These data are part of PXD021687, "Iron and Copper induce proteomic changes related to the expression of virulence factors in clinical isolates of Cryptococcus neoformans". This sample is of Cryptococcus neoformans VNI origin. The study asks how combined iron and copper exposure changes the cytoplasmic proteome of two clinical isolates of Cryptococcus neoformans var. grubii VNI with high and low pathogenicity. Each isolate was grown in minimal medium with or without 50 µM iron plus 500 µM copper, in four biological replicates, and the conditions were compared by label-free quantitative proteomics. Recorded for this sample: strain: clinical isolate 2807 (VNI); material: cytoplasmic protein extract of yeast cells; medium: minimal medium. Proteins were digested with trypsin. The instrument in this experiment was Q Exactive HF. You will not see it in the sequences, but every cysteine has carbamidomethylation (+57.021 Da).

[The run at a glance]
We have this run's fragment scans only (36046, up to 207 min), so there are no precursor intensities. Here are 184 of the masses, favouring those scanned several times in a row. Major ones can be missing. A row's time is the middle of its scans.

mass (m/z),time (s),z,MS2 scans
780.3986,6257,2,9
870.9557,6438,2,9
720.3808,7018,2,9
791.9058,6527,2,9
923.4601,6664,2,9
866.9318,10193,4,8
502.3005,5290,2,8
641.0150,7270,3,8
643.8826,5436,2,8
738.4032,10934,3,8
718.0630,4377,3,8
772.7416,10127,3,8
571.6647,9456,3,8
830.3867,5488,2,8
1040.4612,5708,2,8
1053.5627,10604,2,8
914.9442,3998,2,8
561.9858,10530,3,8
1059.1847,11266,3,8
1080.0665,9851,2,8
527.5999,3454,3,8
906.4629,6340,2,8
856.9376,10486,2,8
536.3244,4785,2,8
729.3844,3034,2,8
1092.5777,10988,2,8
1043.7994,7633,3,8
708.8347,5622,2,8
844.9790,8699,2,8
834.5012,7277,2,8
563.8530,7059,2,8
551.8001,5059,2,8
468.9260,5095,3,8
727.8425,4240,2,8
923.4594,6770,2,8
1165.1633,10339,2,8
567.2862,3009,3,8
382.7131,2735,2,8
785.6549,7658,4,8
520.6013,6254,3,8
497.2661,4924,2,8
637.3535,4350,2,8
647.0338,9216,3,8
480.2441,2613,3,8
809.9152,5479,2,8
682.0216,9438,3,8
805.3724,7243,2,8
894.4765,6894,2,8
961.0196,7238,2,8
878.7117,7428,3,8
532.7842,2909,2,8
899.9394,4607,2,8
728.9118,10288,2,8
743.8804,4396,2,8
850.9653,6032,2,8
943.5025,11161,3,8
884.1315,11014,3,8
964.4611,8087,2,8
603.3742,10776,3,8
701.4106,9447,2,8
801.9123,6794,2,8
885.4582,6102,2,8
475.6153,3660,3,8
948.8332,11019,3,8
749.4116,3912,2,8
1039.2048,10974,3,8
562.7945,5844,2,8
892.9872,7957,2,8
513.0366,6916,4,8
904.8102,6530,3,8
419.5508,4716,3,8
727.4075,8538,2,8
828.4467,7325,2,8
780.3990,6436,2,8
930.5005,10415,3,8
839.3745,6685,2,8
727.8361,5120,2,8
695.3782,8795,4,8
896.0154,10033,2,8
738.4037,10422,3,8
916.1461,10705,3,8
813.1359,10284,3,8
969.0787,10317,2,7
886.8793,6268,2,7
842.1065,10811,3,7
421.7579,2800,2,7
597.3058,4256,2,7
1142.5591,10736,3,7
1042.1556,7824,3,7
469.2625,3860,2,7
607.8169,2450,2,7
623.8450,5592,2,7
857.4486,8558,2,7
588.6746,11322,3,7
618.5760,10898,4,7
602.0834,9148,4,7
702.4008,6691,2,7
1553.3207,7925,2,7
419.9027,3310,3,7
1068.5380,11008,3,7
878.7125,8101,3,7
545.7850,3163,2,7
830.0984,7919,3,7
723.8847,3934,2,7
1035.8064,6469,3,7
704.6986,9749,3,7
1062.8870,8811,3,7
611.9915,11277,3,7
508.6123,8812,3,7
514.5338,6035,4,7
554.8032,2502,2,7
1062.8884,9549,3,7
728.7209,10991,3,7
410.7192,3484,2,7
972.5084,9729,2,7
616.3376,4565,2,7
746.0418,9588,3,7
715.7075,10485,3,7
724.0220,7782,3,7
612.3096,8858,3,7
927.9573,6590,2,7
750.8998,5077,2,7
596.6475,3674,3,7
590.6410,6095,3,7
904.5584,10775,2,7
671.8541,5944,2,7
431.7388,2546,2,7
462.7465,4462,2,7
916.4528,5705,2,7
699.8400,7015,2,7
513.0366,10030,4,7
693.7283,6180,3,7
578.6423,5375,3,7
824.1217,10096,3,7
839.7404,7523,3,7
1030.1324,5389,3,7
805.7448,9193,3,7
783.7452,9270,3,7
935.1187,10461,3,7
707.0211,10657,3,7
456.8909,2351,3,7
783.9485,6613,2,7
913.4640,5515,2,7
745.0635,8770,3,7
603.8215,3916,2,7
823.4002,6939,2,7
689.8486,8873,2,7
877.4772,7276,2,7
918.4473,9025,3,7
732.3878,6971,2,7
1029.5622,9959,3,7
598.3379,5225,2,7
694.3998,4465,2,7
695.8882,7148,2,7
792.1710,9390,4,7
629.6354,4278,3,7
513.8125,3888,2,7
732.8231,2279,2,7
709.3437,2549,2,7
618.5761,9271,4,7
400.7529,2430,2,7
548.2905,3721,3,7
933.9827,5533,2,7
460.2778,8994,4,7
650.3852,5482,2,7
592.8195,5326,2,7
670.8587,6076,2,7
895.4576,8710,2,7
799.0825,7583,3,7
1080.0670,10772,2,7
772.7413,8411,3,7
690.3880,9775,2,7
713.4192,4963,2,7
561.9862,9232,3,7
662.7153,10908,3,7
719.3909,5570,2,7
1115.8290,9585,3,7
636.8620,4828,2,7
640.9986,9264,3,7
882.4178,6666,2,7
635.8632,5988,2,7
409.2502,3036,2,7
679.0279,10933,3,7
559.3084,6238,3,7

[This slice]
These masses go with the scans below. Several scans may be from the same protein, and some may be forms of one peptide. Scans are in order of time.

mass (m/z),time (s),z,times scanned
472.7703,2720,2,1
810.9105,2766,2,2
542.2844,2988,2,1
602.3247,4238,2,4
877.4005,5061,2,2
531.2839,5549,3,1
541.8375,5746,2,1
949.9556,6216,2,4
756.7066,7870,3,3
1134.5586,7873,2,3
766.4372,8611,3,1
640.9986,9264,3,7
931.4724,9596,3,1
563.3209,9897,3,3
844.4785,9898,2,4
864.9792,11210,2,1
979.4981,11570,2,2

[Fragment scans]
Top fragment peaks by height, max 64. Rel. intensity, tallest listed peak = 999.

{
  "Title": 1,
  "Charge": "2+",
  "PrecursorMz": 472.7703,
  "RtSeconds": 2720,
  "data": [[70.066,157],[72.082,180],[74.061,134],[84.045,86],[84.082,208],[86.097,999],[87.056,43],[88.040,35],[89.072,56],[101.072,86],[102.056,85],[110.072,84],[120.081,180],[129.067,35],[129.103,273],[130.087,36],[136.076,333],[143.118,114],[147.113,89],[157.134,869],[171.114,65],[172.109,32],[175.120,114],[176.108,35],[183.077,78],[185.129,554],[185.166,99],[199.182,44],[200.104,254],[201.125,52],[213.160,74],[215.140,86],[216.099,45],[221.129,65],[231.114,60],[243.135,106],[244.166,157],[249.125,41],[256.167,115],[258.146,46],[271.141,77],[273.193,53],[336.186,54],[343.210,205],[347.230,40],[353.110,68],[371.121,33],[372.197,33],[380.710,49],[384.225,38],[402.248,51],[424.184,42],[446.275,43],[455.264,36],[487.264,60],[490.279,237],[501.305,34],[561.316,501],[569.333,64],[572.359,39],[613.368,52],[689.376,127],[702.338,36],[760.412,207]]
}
Top hit: AIAQAFPAR
Confidence in the match: very high
Source protein: Annexin C1 (ANXC1, J9VS56)
Peak annotations:
y1	175.120
y3	343.210
y4	490.279
y5	561.316
y6	689.376
y7	760.412
y7++	380.710
b2	185.129
b3	256.167
b4	384.225
b5	455.264
y7-NH3++	372.197
a2	157.134
internal-AQ-CO	172.109
internal-AQ	200.104
internal-AQA	271.141
imm P	70.066
imm Q-NH3	84.045
imm L/I	86.097
imm Q	101.072
imm F	120.081

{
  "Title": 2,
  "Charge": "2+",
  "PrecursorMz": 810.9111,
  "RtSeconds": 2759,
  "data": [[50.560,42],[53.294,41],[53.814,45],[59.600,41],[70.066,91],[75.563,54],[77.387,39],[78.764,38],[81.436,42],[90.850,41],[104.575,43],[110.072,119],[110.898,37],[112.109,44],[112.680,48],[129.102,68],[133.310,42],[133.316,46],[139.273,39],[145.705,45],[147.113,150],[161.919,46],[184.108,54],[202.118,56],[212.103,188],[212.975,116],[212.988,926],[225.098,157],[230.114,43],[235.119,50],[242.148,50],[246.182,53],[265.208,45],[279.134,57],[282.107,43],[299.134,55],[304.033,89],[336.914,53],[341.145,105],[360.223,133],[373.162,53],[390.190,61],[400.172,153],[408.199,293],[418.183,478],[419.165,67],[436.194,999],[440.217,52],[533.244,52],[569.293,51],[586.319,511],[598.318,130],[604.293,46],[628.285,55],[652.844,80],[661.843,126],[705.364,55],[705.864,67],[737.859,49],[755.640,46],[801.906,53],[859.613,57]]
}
Top hit: NPSHPAFANVPENVK
Confidence in the match: very high
Source protein: Hydroxymethylglutaryl-CoA synthase (CNAG_03311, J9VPZ2)
Peak annotations:
y1	147.113
y2	246.182
y3	360.223
y5	586.319
y12++	661.843
y13++	705.364
b2	212.103
b3	299.134
b4	436.194
b5	533.244
b6	604.293
b14++	737.859
y1-H2O	129.102
y5-NH3	569.293
y12-H2O++	652.844
b3-NH3	282.107
b4-H2O	418.183
b4-NH3	419.165
a2	184.108
a4	408.199
prec-H2O++	801.906
internal-SH	225.098
internal-HP	235.119
internal-PEN	341.145
internal-NVPE	440.217
imm P	70.066
imm H	110.072
y13++ 13C	705.864

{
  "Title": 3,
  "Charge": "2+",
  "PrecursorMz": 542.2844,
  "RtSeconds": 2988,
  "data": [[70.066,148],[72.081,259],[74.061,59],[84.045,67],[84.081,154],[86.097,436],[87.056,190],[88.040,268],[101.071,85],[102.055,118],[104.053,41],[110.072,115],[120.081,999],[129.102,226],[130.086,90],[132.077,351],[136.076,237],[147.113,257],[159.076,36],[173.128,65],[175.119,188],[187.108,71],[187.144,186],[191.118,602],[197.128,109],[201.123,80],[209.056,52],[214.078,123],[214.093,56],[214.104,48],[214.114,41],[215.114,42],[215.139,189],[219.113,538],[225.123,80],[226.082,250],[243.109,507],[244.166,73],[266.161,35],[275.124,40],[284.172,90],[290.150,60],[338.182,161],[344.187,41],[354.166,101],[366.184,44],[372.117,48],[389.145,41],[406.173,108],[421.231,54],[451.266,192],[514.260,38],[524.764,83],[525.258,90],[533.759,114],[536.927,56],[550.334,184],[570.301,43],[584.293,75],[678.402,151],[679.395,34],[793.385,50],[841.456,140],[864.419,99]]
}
Top hit: NQYQVLYR
Confidence in the match: very high
Source protein: Annexin C1 (ANXC1, J9VS56)
Peak annotations:
y1	175.119
y2	338.182
y3	451.266
y4	550.334
y6	841.456
y6++	421.231
b2	243.109
b3	406.173
b2-NH3	226.082
b3-NH3	389.145
a1	87.056
a2	215.114
imm V	72.081
imm Q-NH3	84.045
imm L/I	86.097
imm Q	101.071
imm Y	136.076

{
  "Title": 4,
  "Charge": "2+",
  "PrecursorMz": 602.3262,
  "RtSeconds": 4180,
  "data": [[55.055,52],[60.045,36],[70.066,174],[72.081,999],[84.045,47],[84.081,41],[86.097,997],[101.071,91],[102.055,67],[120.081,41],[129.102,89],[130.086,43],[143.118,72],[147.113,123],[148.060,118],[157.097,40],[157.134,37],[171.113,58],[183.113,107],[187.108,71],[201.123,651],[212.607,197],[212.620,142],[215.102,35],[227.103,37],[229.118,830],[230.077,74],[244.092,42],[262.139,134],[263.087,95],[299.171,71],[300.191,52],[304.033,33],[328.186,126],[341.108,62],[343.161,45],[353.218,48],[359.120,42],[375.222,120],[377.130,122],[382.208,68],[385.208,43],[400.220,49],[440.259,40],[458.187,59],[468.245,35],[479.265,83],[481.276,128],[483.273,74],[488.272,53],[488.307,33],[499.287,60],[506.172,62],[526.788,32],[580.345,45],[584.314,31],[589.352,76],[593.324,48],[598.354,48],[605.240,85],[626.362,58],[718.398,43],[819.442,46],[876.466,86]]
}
Top hit: LDVGTETIIDK
Confidence in the match: low
Could also be: LDVGTETLIDK, low
Source protein: Hydroxymethylglutaryl-CoA synthase (CNAG_03311, J9VPZ2)
Peak annotations for the leading candidate:
y1	147.113
y2	262.139
y3	375.222
y4	488.307
y5	589.352
y6	718.398
y7	819.442
y8	876.466
y9++	488.272
b2	229.118
b3	328.186
b4	385.208
y1-H2O	129.102
y1-NH3	130.086
y9-H2O++	479.265
b5-H2O	468.245
a2	201.123
a3	300.191
prec-H2O++	593.324
internal-VG	157.097
internal-DV-CO	187.108
internal-DV	215.102
imm V	72.081
imm E-H2O	84.045
imm K-NH3	84.081
imm L/I	86.097
imm E	102.055
Probable co-eluting peptide: GLQTVVVENDE (2+), giving y1 148.060, b2 171.113, y2 263.087, b3 299.171, y3 377.130, b4 400.220, b5 499.287, y4 506.172, b6 598.354, y5 605.240

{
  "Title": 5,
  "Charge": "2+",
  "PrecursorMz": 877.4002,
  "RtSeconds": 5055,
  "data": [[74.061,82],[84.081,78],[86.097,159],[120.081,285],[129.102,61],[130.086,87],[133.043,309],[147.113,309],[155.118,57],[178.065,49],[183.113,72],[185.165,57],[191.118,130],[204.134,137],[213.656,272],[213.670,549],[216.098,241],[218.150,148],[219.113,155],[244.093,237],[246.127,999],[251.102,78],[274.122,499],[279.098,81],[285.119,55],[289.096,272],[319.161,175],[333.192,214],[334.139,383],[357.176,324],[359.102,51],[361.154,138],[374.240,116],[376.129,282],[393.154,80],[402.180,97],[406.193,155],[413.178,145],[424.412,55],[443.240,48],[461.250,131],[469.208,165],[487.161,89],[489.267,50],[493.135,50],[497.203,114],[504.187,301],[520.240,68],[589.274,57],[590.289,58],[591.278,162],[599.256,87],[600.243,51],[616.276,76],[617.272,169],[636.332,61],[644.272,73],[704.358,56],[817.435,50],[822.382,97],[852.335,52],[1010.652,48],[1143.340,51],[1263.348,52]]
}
Top hit: CISEEQLEEFDGVAK
Confidence in the match: very high
Source protein: Hydroxymethylglutaryl-CoA synthase (CNAG_03311, J9VPZ2)
Peak annotations:
y1	147.113
y2	218.150
y4	374.240
y5	489.267
y6	636.332
b2	274.122
b3	361.154
y1-H2O	129.102
y1-NH3	130.086
a1	133.043
a2	246.127
imm K-NH3	84.081
imm L/I	86.097
imm F	120.081

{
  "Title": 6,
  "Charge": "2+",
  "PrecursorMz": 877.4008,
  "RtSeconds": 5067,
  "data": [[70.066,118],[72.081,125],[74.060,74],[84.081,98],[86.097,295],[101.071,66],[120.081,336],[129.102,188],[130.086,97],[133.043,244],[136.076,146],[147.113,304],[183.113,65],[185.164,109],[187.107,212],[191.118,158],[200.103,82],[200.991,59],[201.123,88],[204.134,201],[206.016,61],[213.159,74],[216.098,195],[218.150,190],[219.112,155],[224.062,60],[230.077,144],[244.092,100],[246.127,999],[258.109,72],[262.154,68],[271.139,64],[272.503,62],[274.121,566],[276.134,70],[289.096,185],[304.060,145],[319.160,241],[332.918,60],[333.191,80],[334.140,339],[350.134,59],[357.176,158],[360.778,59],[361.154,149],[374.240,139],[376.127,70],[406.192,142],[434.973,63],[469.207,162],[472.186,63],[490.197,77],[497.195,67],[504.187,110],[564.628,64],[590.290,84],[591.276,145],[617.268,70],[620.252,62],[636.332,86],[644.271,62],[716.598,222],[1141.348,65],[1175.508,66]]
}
The same precursor as scan 5 and at about the same time. Shared peaks include scan 5's b2, b3, y1, y2, y4 and y6.
Top hit: CISEEQLEEFDGVAK
Confidence in the match: very high
Source protein: Hydroxymethylglutaryl-CoA synthase (CNAG_03311, J9VPZ2)
Peak annotations:
y1	147.113
y2	218.150
y4	374.240
y6	636.332
b2	274.121
b3	361.154
b4	490.197
y1-H2O	129.102
y1-NH3	130.086
y2-NH3	201.123
b4-H2O	472.186
a1	133.043
a2	246.127
internal-EQ	258.109
imm V	72.081
imm K-NH3	84.081
imm L/I	86.097
imm Q	101.071
imm F	120.081

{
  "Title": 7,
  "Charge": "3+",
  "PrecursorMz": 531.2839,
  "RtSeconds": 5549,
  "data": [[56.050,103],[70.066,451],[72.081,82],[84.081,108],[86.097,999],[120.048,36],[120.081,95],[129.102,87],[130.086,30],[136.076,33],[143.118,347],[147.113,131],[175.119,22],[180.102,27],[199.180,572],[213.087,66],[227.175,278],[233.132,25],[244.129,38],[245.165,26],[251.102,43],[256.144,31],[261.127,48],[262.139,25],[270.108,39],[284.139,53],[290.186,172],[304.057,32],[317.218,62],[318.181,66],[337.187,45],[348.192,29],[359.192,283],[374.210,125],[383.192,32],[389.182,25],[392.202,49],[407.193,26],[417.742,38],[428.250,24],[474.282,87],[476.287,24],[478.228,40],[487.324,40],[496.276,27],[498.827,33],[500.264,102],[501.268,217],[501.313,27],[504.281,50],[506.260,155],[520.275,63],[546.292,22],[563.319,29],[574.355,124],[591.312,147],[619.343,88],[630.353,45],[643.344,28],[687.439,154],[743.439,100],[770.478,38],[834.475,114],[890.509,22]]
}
Top hit: unknown
Seems to contain ions of: ILM[Oxidation]LSGIGIK (2+), giving y1 147.113, b2 227.175, y3 317.218, b3 374.210, y5 487.324, y6 574.355, y7 687.439, y8 834.475

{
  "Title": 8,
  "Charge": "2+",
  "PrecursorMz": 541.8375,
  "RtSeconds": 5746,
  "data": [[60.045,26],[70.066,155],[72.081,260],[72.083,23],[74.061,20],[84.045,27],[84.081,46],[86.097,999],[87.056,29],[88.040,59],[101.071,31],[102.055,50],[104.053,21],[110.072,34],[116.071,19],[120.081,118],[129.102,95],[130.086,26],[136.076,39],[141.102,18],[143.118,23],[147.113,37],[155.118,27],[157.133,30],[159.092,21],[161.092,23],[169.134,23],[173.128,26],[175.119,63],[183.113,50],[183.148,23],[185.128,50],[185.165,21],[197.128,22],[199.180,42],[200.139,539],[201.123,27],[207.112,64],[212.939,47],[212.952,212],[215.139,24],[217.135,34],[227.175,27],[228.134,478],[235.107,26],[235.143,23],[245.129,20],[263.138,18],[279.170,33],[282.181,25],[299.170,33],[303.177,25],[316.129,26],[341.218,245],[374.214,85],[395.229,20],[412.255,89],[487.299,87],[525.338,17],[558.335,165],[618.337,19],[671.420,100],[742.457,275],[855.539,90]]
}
Top hit: NLIALALAQR
Confidence in the match: very high
Source protein: Phospholipase (CNAG_02407, J9VPV7)
Peak annotations:
y1	175.119
y2	303.177
y3	374.214
y4	487.299
y5	558.335
y6	671.420
y7	742.457
y8	855.539
b2	228.134
b3	341.218
b4	412.255
b5	525.338
b4-NH3	395.229
a1	87.056
a2	200.139
internal-IA-CO	157.133
internal-IA	185.128
internal-LI-CO	199.180
internal-LI	227.175
imm Q-NH3	84.045
imm L/I	86.097
imm Q	101.071

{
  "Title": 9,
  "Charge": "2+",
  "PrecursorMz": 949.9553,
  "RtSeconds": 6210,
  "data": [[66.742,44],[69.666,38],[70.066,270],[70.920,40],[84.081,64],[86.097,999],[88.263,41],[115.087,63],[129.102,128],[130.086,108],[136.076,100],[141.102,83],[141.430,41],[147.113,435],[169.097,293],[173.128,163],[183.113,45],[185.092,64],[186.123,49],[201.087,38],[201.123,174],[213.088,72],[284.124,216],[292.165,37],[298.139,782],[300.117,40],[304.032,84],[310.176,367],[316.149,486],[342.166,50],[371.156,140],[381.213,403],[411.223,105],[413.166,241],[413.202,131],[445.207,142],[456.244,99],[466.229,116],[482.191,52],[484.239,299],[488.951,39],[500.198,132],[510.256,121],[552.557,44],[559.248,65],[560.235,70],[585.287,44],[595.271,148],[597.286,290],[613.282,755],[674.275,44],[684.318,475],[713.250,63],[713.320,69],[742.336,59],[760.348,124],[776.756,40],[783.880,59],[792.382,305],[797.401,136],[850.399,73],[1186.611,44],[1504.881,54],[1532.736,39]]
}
Top hit: LSDPAEFNDLLSSEAYK
Confidence in the match: very high
Source protein: Glycine cleavage system H protein (CNAG_06316, J9VWC6)
Peak annotations:
y1	147.113
y2	310.176
y3	381.213
y4	510.256
y5	597.286
y6	684.318
y7	797.401
y14++	792.382
b2	201.123
b3	316.149
b4	413.202
b5	484.239
b6	613.282
b7	760.348
y1-H2O	129.102
y1-NH3	130.086
y2-H2O	292.165
b2-H2O	183.113
b3-H2O	298.139
b5-H2O	466.229
b6-H2O	595.271
b7-H2O	742.336
a2	173.128
a5	456.244
a6	585.287
internal-PA-CO	141.102
internal-PA	169.097
internal-DP-CO	185.092
internal-AE	201.087
internal-DP	213.088
internal-DPA	284.124
internal-SDP	300.117
internal-SDPA	371.156
internal-DPAE	413.166
internal-PAEF	445.207
internal-PAEFN	559.248
internal-PAEFND	674.275
imm P	70.066
imm K-NH3	84.081
imm L/I	86.097
imm Y	136.076

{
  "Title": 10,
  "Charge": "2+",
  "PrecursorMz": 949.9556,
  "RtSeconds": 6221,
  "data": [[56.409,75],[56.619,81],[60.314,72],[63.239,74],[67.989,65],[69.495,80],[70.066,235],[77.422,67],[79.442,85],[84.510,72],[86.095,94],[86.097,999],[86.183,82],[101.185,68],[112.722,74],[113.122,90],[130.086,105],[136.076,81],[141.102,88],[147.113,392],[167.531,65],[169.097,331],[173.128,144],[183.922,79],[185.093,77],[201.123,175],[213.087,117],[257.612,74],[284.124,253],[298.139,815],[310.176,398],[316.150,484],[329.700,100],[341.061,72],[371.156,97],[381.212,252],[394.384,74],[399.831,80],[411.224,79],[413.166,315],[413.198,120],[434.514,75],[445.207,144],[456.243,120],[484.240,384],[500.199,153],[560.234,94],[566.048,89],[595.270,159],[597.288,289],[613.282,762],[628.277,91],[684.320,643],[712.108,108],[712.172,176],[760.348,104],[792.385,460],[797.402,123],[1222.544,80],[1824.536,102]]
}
Same precursor as scan 9 and at about the same time. The peaks in common include scan 9's b7, y1, y2, y3, y5, y6, y7 and y14++.
Top hit: LSDPAEFNDLLSSEAYK
Confidence in the match: very high
Source protein: Glycine cleavage system H protein (CNAG_06316, J9VWC6)
Peak annotations:
y1	147.113
y2	310.176
y3	381.212
y5	597.288
y6	684.320
y7	797.402
y14++	792.385
b2	201.123
b3	316.150
b4	413.198
b5	484.240
b6	613.282
b7	760.348
y1-NH3	130.086
b3-H2O	298.139
b6-H2O	595.270
a2	173.128
a5	456.243
internal-PA-CO	141.102
internal-PA	169.097
internal-DP-CO	185.093
internal-DP	213.087
internal-DPA	284.124
internal-SDPA	371.156
internal-DPAE	413.166
internal-PAEF	445.207
imm P	70.066
imm L/I	86.097
imm Y	136.076

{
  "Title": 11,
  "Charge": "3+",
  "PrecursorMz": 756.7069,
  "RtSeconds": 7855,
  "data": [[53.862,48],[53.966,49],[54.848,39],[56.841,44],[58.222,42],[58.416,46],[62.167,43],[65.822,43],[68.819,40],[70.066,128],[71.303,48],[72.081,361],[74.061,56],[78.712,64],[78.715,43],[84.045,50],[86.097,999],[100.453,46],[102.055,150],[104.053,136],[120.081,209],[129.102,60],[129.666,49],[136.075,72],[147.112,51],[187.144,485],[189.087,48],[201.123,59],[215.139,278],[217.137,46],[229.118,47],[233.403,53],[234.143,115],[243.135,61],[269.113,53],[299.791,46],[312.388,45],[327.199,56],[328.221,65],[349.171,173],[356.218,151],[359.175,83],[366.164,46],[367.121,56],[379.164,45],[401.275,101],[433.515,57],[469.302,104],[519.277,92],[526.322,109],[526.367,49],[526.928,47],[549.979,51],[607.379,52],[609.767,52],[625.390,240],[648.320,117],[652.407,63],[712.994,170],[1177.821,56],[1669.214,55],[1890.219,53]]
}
Top hit: TLLMNLFAESGNTDIEGIDSK
Confidence in the match: high
Source protein: Hydroxymethylglutaryl-CoA synthase (CNAG_03311, J9VPZ2)
Peak annotations:
y1	147.112
y1++	74.061
y2	234.143
y3	349.171
y5	519.277
y6	648.320
b2	215.139
b3	328.221
y1-H2O	129.102
a2	187.144
internal-DI-CO	201.123
internal-DI	229.118
internal-IE	243.135
internal-LMN	359.175
imm E-H2O	84.045
imm L/I	86.097
imm E	102.055
imm M	104.053
imm F	120.081

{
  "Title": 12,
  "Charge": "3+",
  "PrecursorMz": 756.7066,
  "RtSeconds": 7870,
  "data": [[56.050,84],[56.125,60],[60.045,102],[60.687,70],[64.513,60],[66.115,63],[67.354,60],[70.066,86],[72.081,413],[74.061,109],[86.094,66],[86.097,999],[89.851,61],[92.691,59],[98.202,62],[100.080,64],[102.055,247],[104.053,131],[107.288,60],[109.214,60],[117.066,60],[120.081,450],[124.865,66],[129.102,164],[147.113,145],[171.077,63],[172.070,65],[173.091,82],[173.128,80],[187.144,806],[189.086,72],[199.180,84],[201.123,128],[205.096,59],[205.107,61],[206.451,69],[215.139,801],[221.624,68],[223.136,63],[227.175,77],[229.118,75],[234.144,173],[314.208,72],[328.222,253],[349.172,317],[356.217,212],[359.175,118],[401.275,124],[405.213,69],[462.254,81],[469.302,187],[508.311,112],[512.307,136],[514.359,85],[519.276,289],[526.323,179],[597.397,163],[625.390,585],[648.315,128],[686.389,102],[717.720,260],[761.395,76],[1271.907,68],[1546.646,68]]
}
The same precursor as scan 11 and at about the same time. Recurring here: scan 11's b2, b3, y1, y1++, y2, y3, y5 and y6.
Top hit: TLLMNLFAESGNTDIEGIDSK
Confidence in the match: very high
Source protein: Hydroxymethylglutaryl-CoA synthase (CNAG_03311, J9VPZ2)
Peak annotations:
y1	147.113
y1++	74.061
y2	234.144
y3	349.172
y4	462.254
y5	519.276
y6	648.315
y7	761.395
b2	215.139
b3	328.222
b6	686.389
y1-H2O	129.102
a2	187.144
internal-GN	172.070
internal-LL-CO	199.180
internal-DI-CO	201.123
internal-LL	227.175
internal-DI	229.118
internal-LMN	359.175
imm S	60.045
imm L/I	86.097
imm E	102.055
imm M	104.053
imm F	120.081

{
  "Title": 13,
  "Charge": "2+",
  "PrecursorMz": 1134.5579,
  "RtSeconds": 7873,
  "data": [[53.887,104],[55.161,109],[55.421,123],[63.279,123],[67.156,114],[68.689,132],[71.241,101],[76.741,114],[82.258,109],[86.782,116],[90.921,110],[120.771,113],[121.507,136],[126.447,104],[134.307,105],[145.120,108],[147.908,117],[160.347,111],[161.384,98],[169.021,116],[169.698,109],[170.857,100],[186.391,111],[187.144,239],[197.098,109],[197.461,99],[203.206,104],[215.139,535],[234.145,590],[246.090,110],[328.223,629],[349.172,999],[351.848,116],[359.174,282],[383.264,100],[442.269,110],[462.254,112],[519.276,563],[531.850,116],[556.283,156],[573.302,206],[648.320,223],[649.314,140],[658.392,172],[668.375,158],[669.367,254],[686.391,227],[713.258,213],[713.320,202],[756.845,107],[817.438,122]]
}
Same neutral mass as scan 11, at another charge and at about the same time. Recurring here: scan 11's b2, b3, y2, y3, y5 and y6.
Top hit: TLLMNLFAESGNTDIEGIDSK
Confidence in the match: high
Source protein: Hydroxymethylglutaryl-CoA synthase (CNAG_03311, J9VPZ2)
Peak annotations:
y2	234.145
y3	349.172
y4	462.254
y5	519.276
y6	648.320
b2	215.139
b3	328.223
b5	573.302
b6	686.391
b5-NH3	556.283
b6-H2O	668.375
b6-NH3	669.367
a2	187.144
a6	658.392
internal-MN	246.090
internal-LMN	359.174

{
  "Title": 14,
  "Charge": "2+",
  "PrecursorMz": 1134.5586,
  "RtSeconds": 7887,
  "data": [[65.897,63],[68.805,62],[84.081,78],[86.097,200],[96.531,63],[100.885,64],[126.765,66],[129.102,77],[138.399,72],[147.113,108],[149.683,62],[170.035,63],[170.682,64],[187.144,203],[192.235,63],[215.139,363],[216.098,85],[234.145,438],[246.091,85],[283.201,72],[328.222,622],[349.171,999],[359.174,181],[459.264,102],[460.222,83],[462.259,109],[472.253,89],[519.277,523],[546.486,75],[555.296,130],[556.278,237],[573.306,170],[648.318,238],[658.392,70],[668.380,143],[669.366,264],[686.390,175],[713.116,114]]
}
Same precursor as scan 13 and at about the same time. The peaks in common include scan 13's b3, b5, b6, y2, y3, y4, y5 and y6.
Top hit: TLLMNLFAESGNTDIEGIDSK
Confidence in the match: very high
Source protein: Hydroxymethylglutaryl-CoA synthase (CNAG_03311, J9VPZ2)
Peak annotations:
y1	147.113
y2	234.145
y3	349.171
y4	462.259
y5	519.277
y6	648.318
b2	215.139
b3	328.222
b4	459.264
b5	573.306
b6	686.390
y1-H2O	129.102
b5-H2O	555.296
b5-NH3	556.278
b6-H2O	668.380
b6-NH3	669.366
a2	187.144
a6	658.392
internal-NT	216.098
internal-MN	246.091
internal-LMN	359.174
imm K-NH3	84.081
imm L/I	86.097

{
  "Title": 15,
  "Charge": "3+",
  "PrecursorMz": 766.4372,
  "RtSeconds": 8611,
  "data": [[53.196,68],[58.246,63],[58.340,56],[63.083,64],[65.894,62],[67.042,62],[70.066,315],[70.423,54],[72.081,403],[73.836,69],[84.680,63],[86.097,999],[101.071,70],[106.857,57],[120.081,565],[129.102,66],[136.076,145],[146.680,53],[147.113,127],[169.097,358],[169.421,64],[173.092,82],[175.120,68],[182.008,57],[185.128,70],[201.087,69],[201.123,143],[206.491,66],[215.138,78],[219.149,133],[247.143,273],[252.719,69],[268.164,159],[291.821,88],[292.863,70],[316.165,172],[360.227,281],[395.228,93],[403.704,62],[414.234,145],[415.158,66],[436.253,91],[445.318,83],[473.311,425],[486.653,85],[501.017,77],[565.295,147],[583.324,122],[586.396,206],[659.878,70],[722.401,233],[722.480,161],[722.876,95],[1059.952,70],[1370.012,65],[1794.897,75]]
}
Top hit: VFILIPAVPAFPGDIQSQSGIK
Confidence in the match: high
Source protein: Phospholipase (CNAG_02407, J9VPV7)
Peak annotations:
y1	147.113
y11++	565.295
y14++	722.876
b2	247.143
b3	360.227
b4	473.311
b5	586.396
y1-H2O	129.102
a2	219.149
a4	445.318
internal-PA	169.097
internal-PAV	268.164
internal-PAF	316.165
internal-PAVPA	436.253
internal-PAVPAF	583.324
imm P	70.066
imm V	72.081
imm L/I	86.097
imm Q	101.071
imm F	120.081

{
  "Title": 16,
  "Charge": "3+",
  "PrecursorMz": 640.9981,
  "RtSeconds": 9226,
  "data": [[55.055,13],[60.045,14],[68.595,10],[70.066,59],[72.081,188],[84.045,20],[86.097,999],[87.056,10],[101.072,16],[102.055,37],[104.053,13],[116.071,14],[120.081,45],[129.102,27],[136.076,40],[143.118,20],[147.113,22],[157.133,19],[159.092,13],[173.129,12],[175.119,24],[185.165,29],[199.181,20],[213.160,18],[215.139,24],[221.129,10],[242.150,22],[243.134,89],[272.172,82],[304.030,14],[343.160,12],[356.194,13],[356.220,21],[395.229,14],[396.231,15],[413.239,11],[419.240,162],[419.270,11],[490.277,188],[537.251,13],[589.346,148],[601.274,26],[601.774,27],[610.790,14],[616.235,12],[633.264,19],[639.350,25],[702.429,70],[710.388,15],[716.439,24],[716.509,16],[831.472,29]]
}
Top hit: not identified

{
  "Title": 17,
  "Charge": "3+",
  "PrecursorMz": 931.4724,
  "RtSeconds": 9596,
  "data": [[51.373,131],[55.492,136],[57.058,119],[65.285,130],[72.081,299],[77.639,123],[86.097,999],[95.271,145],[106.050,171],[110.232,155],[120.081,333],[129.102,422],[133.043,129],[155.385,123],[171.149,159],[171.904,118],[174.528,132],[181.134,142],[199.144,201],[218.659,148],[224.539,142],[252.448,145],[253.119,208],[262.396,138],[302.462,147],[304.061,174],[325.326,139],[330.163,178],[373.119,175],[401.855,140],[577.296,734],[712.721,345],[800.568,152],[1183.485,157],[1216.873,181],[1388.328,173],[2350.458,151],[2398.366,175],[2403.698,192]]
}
Top hit: no peptide assigned

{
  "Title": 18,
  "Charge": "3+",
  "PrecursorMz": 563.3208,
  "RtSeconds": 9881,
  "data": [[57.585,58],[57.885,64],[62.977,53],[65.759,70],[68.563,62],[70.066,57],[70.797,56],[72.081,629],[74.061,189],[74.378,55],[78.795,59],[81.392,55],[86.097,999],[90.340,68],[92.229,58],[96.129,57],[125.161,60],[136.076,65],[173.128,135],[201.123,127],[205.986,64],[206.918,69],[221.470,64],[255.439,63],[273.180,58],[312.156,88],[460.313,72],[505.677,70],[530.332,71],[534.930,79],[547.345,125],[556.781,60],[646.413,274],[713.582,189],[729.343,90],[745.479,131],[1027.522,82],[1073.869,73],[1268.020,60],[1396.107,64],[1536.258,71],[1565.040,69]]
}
Top hit: EDINSVALTVVSSLLK
Confidence in the match: high
Source protein: Hydroxymethylglutaryl-CoA synthase (CNAG_03311, J9VPZ2)
Peak annotations:
y1++	74.061
y4	460.313
y5	547.345
y6	646.413
y7	745.479
b7	729.343
internal-TV-CO	173.128
internal-TV	201.123
imm V	72.081
imm L/I	86.097

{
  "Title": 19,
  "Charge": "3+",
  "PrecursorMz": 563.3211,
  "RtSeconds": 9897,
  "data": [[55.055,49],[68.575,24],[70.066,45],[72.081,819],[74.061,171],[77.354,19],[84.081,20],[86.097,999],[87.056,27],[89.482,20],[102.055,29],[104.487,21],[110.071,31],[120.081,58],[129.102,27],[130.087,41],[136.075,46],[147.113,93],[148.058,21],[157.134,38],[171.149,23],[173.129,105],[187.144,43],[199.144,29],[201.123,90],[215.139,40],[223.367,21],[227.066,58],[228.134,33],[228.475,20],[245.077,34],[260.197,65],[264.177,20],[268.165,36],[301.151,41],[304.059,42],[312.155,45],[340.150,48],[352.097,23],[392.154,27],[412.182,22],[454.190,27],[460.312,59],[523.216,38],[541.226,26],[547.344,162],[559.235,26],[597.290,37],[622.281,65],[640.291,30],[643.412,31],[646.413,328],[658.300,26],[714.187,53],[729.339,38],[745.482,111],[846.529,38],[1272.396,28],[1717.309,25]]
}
Same precursor as scan 18 and at about the same time. The peaks in common include that scan's b7, y1++, y4, y5, y6 and y7.
Top hit: EDINSVALTVVSSLLK
Confidence in the match: very high
Source protein: Hydroxymethylglutaryl-CoA synthase (CNAG_03311, J9VPZ2)
Peak annotations:
y1	147.113
y1++	74.061
y2	260.197
y3++	187.144
y4	460.312
y5	547.344
y6	646.413
y7	745.482
y8	846.529
b2	245.077
b5	559.235
b6	658.300
b7	729.339
y1-H2O	129.102
y1-NH3	130.087
b2-H2O	227.066
b3-H2O	340.150
b4-H2O	454.190
b5-H2O	541.226
b6-H2O	640.291
a1	102.055
internal-VV-CO	171.149
internal-TV-CO	173.129
internal-VV	199.144
internal-TV	201.123
internal-LT	215.139
internal-IN	228.134
internal-NSV	301.151
imm V	72.081
imm K-NH3	84.081
imm L/I	86.097
imm N	87.056

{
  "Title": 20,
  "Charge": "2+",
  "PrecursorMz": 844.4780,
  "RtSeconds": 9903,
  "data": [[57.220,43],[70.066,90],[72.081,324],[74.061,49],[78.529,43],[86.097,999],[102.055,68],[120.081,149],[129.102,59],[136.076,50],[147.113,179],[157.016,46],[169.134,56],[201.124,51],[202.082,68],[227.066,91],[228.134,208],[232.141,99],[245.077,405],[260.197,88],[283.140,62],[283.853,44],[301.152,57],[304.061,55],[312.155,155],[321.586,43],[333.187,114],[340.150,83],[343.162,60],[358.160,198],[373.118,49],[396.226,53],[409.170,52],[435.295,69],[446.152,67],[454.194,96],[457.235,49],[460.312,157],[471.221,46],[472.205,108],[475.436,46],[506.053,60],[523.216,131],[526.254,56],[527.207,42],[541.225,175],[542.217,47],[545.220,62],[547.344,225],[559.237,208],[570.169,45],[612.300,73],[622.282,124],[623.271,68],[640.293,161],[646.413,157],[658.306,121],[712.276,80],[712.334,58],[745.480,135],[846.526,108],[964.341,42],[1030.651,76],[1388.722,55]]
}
The same neutral mass as scan 19, at another charge and at about the same time. The peaks in common include that scan's b6, y1, y2, y4, y5, y6, y7 and y8.
Top hit: EDINSVALTVVSSLLK
Confidence in the match: very high
Source protein: Hydroxymethylglutaryl-CoA synthase (CNAG_03311, J9VPZ2)
Peak annotations:
y1	147.113
y2	260.197
y4	460.312
y5	547.344
y6	646.413
y7	745.480
y8	846.526
y10	1030.651
b2	245.077
b3	358.160
b4	472.205
b5	559.237
b6	658.306
y1-H2O	129.102
b2-H2O	227.066
b3-H2O	340.150
b4-H2O	454.194
b5-H2O	541.225
b6-H2O	640.293
a1	102.055
internal-TV	201.124
internal-NS	202.082
internal-IN	228.134
internal-NSV-H2O	283.140
internal-NSV	301.152
internal-DIN	343.162
imm V	72.081
imm T	74.061
imm L/I	86.097

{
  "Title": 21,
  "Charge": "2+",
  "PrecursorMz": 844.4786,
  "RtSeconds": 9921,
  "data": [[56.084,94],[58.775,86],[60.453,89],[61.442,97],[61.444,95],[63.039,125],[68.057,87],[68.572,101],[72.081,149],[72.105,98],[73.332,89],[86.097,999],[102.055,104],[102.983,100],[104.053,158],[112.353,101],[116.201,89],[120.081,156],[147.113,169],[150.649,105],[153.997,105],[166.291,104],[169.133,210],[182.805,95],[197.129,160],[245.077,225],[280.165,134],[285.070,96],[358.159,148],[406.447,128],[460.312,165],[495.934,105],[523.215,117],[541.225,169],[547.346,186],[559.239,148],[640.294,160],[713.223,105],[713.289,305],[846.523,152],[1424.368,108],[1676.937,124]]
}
The same neutral mass as scan 19, at another charge and at about the same time. Shared peaks include that scan's b2, b5, y1, y4, y5 and y8.
Top hit: EDINSVALTVVSSLLK
Confidence in the match: high
Source protein: Hydroxymethylglutaryl-CoA synthase (CNAG_03311, J9VPZ2)
Peak annotations:
y1	147.113
y4	460.312
y5	547.346
y8	846.523
b2	245.077
b3	358.159
b5	559.239
b5-H2O	541.225
b6-H2O	640.294
a1	102.055
imm V	72.081
imm L/I	86.097

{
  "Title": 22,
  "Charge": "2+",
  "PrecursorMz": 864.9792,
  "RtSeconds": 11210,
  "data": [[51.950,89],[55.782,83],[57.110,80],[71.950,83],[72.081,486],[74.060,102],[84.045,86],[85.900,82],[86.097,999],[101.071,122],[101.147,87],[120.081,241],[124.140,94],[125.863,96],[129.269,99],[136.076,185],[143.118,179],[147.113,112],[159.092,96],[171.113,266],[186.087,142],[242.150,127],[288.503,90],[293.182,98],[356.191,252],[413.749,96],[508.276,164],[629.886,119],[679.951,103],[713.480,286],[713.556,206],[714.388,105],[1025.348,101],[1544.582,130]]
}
Top hit: unknown

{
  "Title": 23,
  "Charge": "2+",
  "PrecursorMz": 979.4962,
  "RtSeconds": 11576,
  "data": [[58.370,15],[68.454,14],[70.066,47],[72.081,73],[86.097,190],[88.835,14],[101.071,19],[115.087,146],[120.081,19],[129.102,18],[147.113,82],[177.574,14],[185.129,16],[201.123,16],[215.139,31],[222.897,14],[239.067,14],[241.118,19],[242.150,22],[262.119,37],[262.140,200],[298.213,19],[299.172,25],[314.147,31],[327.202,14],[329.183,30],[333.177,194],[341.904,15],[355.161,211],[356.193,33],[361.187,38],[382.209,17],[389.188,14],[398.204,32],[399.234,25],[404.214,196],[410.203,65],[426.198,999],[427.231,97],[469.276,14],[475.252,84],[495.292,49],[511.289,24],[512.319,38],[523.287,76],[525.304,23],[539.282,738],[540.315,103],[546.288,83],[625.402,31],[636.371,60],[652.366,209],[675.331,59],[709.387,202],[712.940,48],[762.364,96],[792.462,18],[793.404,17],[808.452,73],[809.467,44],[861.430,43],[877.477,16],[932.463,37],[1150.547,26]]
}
Top hit: not identified
Seems to contain ions of: LGANAILGVSMAVSEAAAADK (2+), giving y1 147.113, b3 242.150, y2 262.140, y3 333.177, b4 356.193, y4 404.214, b5 427.231, y5 475.252, b6 540.315, y6 546.288, y7 675.331, y8 762.364, y9 861.430, y10 932.463, y12 1150.547

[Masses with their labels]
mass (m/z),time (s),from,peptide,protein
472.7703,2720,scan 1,AIAQAFPAR,ANXC1
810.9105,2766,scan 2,NPSHPAFANVPENVK,Hydroxymethylglutaryl-CoA synthase (J9VPZ2)
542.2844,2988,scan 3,NQYQVLYR,ANXC1
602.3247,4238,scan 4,LDVGTETIIDK (I or L uncertain),Hydroxymethylglutaryl-CoA synthase (J9VPZ2)
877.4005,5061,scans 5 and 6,CISEEQLEEFDGVAK,Hydroxymethylglutaryl-CoA synthase (J9VPZ2)
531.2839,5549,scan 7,unknown,-
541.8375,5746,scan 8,NLIALALAQR,Phospholipase (J9VPV7)
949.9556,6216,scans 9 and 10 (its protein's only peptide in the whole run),LSDPAEFNDLLSSEAYK,Glycine cleavage system H protein (J9VWC6) (rests on one peptide)
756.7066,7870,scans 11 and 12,TLLMNLFAESGNTDIEGIDSK,Hydroxymethylglutaryl-CoA synthase (J9VPZ2)
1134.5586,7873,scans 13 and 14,TLLMNLFAESGNTDIEGIDSK,Hydroxymethylglutaryl-CoA synthase (J9VPZ2)
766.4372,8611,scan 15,VFILIPAVPAFPGDIQSQSGIK,Phospholipase (J9VPV7)
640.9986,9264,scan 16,unknown,-
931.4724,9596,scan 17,unknown,-
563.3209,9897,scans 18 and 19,EDINSVALTVVSSLLK,Hydroxymethylglutaryl-CoA synthase (J9VPZ2)
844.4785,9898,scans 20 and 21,EDINSVALTVVSSLLK,Hydroxymethylglutaryl-CoA synthase (J9VPZ2)
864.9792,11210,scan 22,unknown,-
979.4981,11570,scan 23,unknown,-

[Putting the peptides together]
- Scans 1 and 3: 2 peptides of Annexin C1 (ANXC1, J9VS56). These scans cover residues 354-362 and 437-444 of its 470 residues.
- Scans 2, 4, 5, 6, 11, 12, 13, 14, 18, 19, 20 and 21: 5 peptides of Hydroxymethylglutaryl-CoA synthase (CNAG_03311, J9VPZ2). These scans cover residues 26-40, 59-74, 86-96, 102-122 and 312-326 of its 490 residues.
- Scans 8 and 15: 2 peptides of Phospholipase (CNAG_02407, J9VPV7). These scans cover residues 437-446 and 459-480 of its 871 residues.